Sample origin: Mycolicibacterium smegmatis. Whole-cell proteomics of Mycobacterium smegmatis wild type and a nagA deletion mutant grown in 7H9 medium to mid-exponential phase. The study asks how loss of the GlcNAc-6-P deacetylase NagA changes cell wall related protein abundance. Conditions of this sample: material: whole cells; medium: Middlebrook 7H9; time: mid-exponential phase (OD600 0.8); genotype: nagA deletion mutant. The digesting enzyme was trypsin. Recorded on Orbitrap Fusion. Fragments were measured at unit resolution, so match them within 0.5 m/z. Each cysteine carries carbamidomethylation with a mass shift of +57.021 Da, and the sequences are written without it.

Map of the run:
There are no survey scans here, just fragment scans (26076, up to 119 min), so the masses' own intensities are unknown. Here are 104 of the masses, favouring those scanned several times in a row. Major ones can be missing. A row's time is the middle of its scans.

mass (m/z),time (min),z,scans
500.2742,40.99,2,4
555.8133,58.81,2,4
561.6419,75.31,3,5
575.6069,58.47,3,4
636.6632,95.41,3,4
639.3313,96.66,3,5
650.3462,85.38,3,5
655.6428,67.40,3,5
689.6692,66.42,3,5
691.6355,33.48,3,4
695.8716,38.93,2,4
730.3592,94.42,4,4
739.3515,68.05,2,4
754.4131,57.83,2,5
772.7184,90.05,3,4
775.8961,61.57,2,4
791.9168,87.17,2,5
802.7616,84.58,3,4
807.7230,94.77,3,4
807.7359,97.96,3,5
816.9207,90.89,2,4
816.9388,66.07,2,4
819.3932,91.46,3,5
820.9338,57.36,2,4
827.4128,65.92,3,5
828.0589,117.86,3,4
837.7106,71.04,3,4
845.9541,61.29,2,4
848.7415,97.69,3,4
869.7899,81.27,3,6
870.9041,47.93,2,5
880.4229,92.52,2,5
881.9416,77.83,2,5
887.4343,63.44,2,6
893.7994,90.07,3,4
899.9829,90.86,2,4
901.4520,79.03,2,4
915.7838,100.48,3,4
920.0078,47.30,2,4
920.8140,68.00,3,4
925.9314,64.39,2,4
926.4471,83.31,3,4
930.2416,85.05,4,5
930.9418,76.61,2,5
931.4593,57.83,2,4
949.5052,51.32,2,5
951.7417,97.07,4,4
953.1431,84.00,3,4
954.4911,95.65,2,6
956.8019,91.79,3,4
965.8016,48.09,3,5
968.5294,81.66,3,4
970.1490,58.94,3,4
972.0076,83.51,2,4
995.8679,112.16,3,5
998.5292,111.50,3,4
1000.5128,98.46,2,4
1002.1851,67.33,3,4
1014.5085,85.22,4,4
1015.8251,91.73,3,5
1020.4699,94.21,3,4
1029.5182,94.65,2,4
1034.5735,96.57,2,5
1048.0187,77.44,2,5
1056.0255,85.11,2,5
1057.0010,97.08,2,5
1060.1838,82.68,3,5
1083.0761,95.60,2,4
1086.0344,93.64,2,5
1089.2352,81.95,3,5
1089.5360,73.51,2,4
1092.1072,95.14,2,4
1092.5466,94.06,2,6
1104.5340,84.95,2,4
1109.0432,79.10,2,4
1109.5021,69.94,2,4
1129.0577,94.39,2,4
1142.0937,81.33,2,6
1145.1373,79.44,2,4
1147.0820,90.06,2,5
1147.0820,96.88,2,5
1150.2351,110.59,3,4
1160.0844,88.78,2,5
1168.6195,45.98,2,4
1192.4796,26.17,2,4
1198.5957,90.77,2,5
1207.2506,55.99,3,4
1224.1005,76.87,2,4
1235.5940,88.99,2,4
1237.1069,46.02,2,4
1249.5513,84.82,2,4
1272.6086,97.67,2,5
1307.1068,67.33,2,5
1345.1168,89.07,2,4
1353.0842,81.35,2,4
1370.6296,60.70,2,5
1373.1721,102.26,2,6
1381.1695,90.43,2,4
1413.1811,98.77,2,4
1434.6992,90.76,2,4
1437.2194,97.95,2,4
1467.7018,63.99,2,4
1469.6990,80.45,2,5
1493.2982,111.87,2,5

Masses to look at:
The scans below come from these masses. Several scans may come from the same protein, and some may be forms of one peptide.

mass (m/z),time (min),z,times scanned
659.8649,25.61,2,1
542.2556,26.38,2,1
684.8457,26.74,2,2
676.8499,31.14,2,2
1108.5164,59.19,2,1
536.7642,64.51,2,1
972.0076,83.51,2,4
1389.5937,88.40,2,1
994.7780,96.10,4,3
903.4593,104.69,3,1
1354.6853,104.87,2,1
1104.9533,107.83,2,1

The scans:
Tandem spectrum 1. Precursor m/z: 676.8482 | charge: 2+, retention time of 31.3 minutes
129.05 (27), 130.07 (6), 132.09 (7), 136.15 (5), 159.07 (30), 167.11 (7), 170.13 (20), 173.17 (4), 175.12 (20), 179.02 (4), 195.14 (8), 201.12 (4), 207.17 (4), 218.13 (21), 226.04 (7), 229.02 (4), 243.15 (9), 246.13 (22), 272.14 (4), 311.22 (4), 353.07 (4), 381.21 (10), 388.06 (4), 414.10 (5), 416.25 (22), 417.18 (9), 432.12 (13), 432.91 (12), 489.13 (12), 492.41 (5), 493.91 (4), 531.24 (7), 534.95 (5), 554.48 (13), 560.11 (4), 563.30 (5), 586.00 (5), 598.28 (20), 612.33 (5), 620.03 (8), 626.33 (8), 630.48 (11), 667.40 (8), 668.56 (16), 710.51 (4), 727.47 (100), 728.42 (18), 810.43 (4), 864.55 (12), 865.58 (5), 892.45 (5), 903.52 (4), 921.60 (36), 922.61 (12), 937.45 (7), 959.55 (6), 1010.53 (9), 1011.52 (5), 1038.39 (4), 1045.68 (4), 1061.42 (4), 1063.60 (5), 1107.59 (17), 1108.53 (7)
Ions assigned: 159.07 imm W, 175.12 y1, 218.13 a2, 229.02 b2-NH3, 246.13 b2, 414.10 b3-H2O, 416.25 y3, 432.12 b3, 489.13 b4, 531.24 y4, 554.48 y9++, 598.28 a5, 612.33 y5-H2O, 620.03 y10++, 626.33 b5, 630.48 y5, 710.51 y6-NH3, 727.47 y6, 728.42 y6 13C, 864.55 y7, 865.58 y7 13C, 903.52 y8-H2O, 921.60 y8, 922.61 y8 13C, 937.45 b8, 1107.59 y9, 1108.53 y9 13C
Best hit: NMWGHPVDKLR - 99%

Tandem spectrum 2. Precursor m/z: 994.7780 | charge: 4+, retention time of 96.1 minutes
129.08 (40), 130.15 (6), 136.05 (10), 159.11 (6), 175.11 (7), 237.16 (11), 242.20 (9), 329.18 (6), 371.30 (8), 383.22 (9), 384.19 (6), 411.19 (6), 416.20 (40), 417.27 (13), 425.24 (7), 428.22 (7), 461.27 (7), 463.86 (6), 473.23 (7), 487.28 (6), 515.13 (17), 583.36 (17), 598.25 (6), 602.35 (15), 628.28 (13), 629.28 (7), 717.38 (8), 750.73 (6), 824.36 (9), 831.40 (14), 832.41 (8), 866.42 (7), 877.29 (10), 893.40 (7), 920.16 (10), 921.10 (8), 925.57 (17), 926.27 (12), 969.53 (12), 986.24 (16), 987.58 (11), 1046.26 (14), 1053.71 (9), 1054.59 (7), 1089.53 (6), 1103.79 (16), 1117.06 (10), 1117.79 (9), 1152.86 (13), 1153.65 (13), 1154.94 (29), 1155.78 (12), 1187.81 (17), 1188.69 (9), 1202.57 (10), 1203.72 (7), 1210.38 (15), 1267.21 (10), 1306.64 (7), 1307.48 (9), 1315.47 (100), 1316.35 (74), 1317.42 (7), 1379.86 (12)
Ions assigned: 136.05 imm Y, 159.11 imm W, 175.11 y1, 237.16 y5++, 416.20 b3, 417.27 b3 13C, 473.23 y5, 487.28 a4, 515.13 b4, 602.35 y6, 628.28 b5, 629.28 b5 13C, 717.38 y7, 824.36 b7-H2O, 831.40 y8, 832.41 y8 13C, 877.29 y24+++, 920.16 y25+++ or b24-H2O+++, 925.57 b8-H2O, 1053.71 y19++, 1089.53 b9-NH3, 1117.06 y30+++, 1152.86 y21++, 1154.94 y31+++, 1187.81 y32+++, 1210.38 y22++, 1315.47 y24++
Best hit: MFHVLTLTYLKPLDVVDQTRPAHVAWLNDEVAAGR - 90%

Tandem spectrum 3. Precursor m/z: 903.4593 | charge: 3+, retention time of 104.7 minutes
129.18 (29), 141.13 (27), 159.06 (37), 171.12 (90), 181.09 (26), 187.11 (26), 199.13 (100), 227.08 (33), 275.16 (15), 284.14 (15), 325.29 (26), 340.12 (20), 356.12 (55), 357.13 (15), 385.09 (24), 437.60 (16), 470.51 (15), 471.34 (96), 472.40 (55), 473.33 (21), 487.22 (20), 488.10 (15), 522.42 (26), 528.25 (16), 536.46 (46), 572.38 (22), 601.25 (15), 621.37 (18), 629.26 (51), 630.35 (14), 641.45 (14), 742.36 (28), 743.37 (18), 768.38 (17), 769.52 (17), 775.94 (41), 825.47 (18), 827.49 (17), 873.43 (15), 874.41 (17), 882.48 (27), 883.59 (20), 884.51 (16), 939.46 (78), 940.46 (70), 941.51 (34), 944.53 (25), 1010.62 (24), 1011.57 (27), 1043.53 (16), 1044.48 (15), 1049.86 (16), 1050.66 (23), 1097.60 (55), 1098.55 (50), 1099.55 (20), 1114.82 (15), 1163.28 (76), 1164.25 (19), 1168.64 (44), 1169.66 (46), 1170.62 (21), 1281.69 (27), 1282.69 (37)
Ions assigned: 159.06 a2, 187.11 b2, 275.16 y2, 284.14 b3, 385.09 b4, 470.51 y10++, 471.34 y4, 641.45 y14++, 768.38 y7, 825.47 y8, 882.48 y9, 939.46 y10, 1010.62 y11 or b22-H2O++, 1049.86 y22++, 1097.60 y12, 1168.64 y13, 1281.69 y14
Best hit: GEPTPEEMAALMAVLASAGGGPAEPVKK - 98%

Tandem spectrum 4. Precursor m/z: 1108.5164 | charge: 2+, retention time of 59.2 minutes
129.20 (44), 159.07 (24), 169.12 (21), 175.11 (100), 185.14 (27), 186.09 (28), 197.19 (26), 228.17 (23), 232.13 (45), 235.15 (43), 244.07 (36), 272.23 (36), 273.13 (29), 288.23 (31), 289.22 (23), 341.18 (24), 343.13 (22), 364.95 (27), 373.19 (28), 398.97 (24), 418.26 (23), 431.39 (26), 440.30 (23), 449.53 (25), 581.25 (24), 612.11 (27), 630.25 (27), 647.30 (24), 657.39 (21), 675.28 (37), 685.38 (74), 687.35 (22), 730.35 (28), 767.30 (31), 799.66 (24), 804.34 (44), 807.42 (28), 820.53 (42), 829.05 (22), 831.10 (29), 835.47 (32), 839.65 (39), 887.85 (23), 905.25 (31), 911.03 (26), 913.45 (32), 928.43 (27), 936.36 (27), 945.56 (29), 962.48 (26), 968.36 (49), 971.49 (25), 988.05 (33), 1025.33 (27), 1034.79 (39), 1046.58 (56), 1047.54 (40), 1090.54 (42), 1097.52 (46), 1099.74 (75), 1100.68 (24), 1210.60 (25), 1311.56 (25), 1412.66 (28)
Ions assigned: 129.20 a2, 175.11 y1, 373.19 b4-H2O, 581.25 y4, 647.30 a6, 657.39 b6-H2O, 675.28 b6, 767.30 y6, 804.34 b7, 905.25 b8, 913.45 y15++, 968.36 y8, 1097.52 y9, 1099.74 precursor-H2O++, 1210.60 y10, 1311.56 y11, 1412.66 y12
Best hit: VGFSFHETTIESNSVNEYR - 99%

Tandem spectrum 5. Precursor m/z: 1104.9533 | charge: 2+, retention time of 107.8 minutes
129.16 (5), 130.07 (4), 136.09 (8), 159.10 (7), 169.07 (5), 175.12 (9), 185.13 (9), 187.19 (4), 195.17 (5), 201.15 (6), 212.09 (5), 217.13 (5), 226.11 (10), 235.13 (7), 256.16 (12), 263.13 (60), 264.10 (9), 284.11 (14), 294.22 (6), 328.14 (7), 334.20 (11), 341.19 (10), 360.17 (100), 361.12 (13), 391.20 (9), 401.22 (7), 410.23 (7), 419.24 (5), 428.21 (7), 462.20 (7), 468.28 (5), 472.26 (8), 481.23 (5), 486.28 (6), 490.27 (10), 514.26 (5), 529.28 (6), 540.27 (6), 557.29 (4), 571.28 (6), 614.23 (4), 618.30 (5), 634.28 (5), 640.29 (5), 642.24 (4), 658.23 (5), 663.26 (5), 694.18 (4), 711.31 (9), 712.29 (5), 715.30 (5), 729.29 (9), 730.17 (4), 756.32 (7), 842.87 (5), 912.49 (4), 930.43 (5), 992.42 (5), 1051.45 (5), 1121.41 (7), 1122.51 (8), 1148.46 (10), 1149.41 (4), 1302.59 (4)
Ions assigned: 159.10 imm W, 263.13 y2, 328.14 b3, 360.17 y3, 361.12 y3 13C, 486.28 a4, 514.26 b4, 571.28 b5, 640.29 b6-H2O, 658.23 b6, 711.31 b7-H2O, 712.29 b7-H2O 13C, 729.29 b7, 730.17 b7 13C
Best hit: DDPWGSAPASGSFSGADDEPPF - 90%

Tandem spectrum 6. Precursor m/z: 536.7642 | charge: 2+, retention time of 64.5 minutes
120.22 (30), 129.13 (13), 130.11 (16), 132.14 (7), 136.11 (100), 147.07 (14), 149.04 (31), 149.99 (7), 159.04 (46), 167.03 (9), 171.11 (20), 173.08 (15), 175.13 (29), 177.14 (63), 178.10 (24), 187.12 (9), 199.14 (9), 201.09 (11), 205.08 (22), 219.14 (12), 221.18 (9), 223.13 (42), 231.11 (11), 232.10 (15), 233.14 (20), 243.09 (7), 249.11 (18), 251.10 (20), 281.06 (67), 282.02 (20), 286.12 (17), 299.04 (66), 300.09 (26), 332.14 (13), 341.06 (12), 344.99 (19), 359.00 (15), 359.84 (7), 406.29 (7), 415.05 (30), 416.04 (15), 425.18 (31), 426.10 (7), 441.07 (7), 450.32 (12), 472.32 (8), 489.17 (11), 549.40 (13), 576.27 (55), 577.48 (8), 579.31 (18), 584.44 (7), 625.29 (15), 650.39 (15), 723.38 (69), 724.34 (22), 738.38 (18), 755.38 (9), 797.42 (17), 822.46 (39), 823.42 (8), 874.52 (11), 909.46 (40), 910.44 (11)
Ions assigned: 120.22 imm F, 159.04 imm W, 175.13 y1, 223.13 a2, 233.14 b2-H2O, 251.10 b2, 286.12 y2-NH3, 332.14 b3-H2O, 489.17 y3, 576.27 y4, 584.44 b5, 723.38 y5, 724.34 y5 13C, 822.46 y6, 823.42 y6 13C, 909.46 y7, 910.44 y7 13C
Best hit: YSVFSWQR - 99%

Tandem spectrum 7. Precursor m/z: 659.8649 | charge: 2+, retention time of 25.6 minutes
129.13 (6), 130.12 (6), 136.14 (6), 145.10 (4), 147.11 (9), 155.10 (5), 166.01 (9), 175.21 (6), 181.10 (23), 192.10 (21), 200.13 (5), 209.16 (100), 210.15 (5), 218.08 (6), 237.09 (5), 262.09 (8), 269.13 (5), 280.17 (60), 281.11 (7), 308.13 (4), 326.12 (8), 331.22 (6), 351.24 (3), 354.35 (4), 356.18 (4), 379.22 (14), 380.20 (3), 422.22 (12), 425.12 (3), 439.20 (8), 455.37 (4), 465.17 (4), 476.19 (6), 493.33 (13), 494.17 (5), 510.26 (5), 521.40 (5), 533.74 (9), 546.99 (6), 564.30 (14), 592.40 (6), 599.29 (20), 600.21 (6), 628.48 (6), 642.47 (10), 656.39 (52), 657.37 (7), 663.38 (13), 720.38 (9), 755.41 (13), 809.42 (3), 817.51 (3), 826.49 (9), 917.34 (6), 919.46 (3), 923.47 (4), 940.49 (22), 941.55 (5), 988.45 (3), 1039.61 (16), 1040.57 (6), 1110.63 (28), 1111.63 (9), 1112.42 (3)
Ions assigned: 129.13 y1-H2O, 147.11 y1, 181.10 a2, 192.10 b2-NH3, 200.13 y2-H2O, 209.16 b2, 218.08 y2, 262.09 b3-H2O, 280.17 b3, 331.22 y3, 351.24 a4, 379.22 b4, 380.20 b4 13C, 465.17 a5, 476.19 b5-NH3, 493.33 b5, 494.17 b5 13C, 564.30 b6, 599.29 y6, 600.21 y6 13C, 656.39 y7, 657.37 y7 13C, 663.38 b7, 720.38 b8, 755.41 y8, 809.42 y9-NH3, 817.51 b9, 826.49 y9, 923.47 y10-NH3, 940.49 y10, 941.55 y10 13C, 988.45 b11, 1039.61 y11, 1040.57 y11 13C, 1110.63 y12, 1111.63 y12 13C
Best hit: AHAVNAVGPGNLAK - 99%

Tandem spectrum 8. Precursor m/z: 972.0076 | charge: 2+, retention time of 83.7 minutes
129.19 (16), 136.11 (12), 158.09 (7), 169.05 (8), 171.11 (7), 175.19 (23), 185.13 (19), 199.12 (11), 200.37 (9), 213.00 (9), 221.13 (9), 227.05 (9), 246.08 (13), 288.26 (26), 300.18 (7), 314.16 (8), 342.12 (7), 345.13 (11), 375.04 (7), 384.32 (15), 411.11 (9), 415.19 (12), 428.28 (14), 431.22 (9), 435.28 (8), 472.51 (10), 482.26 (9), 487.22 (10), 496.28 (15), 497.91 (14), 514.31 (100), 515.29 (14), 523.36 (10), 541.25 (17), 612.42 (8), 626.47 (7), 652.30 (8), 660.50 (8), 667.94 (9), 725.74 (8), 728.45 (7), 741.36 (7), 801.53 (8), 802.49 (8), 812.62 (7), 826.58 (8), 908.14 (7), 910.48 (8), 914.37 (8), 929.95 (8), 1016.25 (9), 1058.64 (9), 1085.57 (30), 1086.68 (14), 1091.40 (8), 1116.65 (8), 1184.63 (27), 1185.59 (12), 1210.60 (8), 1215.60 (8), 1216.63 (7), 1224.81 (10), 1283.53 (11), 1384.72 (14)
Ions assigned: 129.19 b2, 158.09 y1-NH3, 175.19 y1, 227.05 b3-NH3, 288.26 y2, 345.13 b4, 428.28 b5-H2O, 496.28 y4-H2O, 514.31 y4, 515.29 y4 13C, 541.25 b6-H2O, 660.50 b7, 741.36 b8-H2O, 801.53 y7, 908.14 y17++, 914.37 y8, 1085.57 y10, 1086.68 y10 13C, 1184.63 y11, 1185.59 y11 13C, 1215.60 a13, 1384.72 y13
Best hit: AGDTTITVVGNLTADPELR - 99%

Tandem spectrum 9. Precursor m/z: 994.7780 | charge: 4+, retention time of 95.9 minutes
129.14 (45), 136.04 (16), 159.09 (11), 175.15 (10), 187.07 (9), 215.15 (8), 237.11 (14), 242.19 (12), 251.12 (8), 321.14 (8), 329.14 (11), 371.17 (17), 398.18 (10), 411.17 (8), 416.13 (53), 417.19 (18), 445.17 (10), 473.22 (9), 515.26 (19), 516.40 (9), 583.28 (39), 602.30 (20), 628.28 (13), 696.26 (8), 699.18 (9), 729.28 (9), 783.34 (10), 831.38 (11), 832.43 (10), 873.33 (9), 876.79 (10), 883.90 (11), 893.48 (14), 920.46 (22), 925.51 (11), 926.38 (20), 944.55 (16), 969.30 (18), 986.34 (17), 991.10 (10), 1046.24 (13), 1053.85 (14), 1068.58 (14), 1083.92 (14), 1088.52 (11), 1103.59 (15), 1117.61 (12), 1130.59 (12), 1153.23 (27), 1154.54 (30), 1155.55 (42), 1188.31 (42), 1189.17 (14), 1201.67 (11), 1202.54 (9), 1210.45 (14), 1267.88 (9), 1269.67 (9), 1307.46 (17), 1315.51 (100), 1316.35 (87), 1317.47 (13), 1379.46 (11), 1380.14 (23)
Same precursor as scan 2 and at about the same time. Shared peaks include that scan's y1, y5, y5++, y6, y8, y19++, y22++ and y24++.
Ions assigned: 136.04 imm Y, 159.09 imm W, 175.15 y1, 215.15 y2-NH3, 237.11 y5++, 251.12 a2, 398.18 b3-H2O, 416.13 b3, 417.19 b3 13C, 473.22 y5, 515.26 b4, 602.30 y6, 628.28 b5, 729.28 b6, 831.38 y8, 925.51 b8-H2O, 944.55 y9, 1053.85 y19++, 1088.52 b9-H2O, 1130.59 y10, 1201.67 y11 or b10-H2O, 1210.45 y22++, 1315.51 y24++, 1379.46 y25++ or b24-H2O++
Best hit: MFHVLTLTYLKPLDVVDQTRPAHVAWLNDEVAAGR - 90%

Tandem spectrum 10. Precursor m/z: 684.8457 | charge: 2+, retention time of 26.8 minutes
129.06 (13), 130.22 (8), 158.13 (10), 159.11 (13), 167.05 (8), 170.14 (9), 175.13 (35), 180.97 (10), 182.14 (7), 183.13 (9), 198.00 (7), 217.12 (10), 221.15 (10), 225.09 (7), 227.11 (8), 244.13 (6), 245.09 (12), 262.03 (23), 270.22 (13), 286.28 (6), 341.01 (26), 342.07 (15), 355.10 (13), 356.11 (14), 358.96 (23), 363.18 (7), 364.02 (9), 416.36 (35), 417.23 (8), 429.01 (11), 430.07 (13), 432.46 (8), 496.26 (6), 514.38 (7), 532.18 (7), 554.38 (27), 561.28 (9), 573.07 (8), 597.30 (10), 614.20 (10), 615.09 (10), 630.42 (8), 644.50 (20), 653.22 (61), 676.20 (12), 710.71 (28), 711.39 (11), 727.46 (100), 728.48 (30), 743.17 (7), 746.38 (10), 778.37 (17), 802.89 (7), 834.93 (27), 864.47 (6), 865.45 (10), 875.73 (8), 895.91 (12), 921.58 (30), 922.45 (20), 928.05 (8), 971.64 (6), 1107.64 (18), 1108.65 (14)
Against scan 1, the neutral mass is about 15.99 Da heavier. Recurring here: scan 1's y1, y3, y5, y6, y7, y8, y9 and y9++. Shifted by that mass: that scan's b2 to 262.03.
Ions assigned: 158.13 y1-NH3, 159.11 imm W, 175.13 y1, 244.13 b2-H2O, 245.09 b2-NH3, 262.03 b2, 270.22 y2-H2O, 416.36 y3, 417.23 y3 13C, 514.38 y4-NH3, 554.38 y9++, 630.42 y5, 727.46 y6, 728.48 y6 13C, 864.47 y7, 921.58 y8, 922.45 y8 13C, 1107.64 y9, 1108.65 y9 13C
Best hit: NM[+15.9949]WGHPVDKLR - 99%

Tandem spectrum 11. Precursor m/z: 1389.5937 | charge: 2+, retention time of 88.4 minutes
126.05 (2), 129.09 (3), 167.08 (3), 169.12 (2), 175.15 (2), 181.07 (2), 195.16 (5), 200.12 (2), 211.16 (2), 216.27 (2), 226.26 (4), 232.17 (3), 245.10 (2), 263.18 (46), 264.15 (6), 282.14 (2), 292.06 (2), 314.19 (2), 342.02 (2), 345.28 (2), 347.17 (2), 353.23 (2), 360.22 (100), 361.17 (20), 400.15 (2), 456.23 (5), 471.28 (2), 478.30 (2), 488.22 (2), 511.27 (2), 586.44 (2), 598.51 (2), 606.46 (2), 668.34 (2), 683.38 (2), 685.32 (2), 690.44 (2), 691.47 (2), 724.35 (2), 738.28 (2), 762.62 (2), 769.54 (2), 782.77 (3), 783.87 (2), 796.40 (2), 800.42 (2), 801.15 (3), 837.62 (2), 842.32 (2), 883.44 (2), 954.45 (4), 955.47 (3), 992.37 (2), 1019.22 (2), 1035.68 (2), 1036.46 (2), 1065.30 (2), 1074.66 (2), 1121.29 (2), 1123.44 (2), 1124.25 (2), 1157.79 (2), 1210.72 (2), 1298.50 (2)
Against scan 5, the neutral mass is about 569.28 Da heavier. The peaks in common include that scan's y2 and y3. Moved by the same mass: scan 5's b7 to 1298.50 (b12 here).
Ions assigned: 216.27 b2, 245.10 y2-H2O, 263.18 y2, 345.28 b3, 360.22 y3, 361.17 y3 13C, 1065.30 b9-H2O, 1123.44 b10-NH3, 1124.25 b10-NH3 13C, 1298.50 b12
Best hit: QSEPKDDPWGSAPASGSFSGADDEPPF - 90%

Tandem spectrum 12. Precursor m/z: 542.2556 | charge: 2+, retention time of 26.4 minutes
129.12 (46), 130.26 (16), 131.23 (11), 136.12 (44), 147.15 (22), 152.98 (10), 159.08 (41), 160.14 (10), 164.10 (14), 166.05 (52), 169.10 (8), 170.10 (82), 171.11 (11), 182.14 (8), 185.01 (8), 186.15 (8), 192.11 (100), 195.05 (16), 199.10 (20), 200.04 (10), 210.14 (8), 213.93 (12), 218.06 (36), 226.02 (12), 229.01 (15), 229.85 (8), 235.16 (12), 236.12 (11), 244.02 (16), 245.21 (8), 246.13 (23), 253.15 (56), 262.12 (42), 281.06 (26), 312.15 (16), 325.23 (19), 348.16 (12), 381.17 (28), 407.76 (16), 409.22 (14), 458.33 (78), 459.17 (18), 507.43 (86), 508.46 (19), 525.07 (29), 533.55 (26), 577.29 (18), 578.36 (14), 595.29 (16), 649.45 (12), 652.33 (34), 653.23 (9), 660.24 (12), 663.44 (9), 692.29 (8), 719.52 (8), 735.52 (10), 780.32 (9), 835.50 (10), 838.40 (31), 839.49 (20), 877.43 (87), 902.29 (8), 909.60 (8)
Relative to scan 1, this peptide measures about 269.19 Da lighter. The peaks in common include scan 1's b2. Shifted by that mass: that scan's y3 to 147.15 (y1 here), y4 to 262.12 (y2 here), y6 to 458.33 (y4 here), y7 to 595.29 (y5 here), y8 to 652.33 (y6 here).
Ions assigned: 129.12 y1-H2O, 147.15 y1, 159.08 imm W, 218.06 a2, 229.01 b2-NH3, 246.13 b2, 262.12 y2, 458.33 y4, 459.17 y4 13C, 533.55 precursor-H2O++, 577.29 y5-H2O, 595.29 y5, 652.33 y6, 653.23 y6 13C, 838.40 y7, 839.49 y7 13C
Best hit: NMWGHPVDK - 99%

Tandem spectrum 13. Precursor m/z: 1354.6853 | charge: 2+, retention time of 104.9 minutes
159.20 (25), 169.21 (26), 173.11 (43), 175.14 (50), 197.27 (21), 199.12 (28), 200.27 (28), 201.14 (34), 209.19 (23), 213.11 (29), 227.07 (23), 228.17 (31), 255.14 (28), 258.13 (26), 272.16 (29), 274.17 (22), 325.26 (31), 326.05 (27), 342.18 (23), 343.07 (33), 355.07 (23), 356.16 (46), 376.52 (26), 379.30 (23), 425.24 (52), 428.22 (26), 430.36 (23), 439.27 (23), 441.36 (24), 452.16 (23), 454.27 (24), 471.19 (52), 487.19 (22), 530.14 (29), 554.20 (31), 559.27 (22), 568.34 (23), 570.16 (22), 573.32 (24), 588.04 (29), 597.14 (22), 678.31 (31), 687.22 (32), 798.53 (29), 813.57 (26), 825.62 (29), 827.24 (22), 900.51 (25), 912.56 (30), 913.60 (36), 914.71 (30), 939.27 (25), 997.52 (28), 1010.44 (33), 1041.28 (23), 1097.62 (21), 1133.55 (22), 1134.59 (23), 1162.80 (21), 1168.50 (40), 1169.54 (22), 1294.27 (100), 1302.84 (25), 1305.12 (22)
Same neutral mass as scan 3, in a different charge state and at about the same time. Shared peaks include scan 3's y4, y8, y10, y12 and y13.
Ions assigned: 258.13 y2-NH3, 356.16 y3-H2O, 454.27 y4-NH3 or a5, 471.19 y4, 825.62 y8, 939.27 y10, 1010.44 y11, 1097.62 y12, 1162.80 y24++, 1168.50 y13, 1169.54 y13 13C
Best hit: GEPTPEEMAALMAVLASAGGGPAEPVKK - 90%

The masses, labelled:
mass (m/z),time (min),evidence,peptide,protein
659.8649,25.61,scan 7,AHAVNAVGPGNLAK,rmlD
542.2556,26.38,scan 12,NMWGHPVDK,Acetyl-/propionyl-coenzyme A carboxylase AccE5 (I7F9I8)
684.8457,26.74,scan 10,NM[+15.9949]WGHPVDKLR,Acetyl-/propionyl-coenzyme A carboxylase AccE5 (I7F9I8)
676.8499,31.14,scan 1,NMWGHPVDKLR,Acetyl-/propionyl-coenzyme A carboxylase AccE5 (I7F9I8)
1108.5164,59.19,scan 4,VGFSFHETTIESNSVNEYR,ectC
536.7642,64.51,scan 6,YSVFSWQR,Acetyl-/propionyl-coenzyme A carboxylase AccE5 (I7F9I8)
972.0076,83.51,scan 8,AGDTTITVVGNLTADPELR,ssb
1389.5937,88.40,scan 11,QSEPKDDPWGSAPASGSFSGADDEPPF,ssb
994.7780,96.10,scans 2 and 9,MFHVLTLTYLKPLDVVDQTRPAHVAWLNDEVAAGR,YCII-related protein (I7G7V1)
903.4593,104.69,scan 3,GEPTPEEMAALMAVLASAGGGPAEPVKK,Acetyl-/propionyl-coenzyme A carboxylase AccE5 (I7F9I8)
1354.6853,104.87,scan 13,GEPTPEEMAALMAVLASAGGGPAEPVKK,Acetyl-/propionyl-coenzyme A carboxylase AccE5 (I7F9I8)
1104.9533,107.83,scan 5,DDPWGSAPASGSFSGADDEPPF,ssb

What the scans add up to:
- Scans 1, 3, 6, 10, 12 and 13: 4 peptides of Acetyl-/propionyl-coenzyme A carboxylase AccE5 (MSMEI_1768, I7F9I8). These scans cover residues 35-62 and 65-83 of its 94 residues.
- Scans 5, 8 and 11: 3 peptides of Single-stranded DNA-binding protein (ssb, Q9AFI5). These scans cover residues 2-20 and 139-165 of its 165 residues.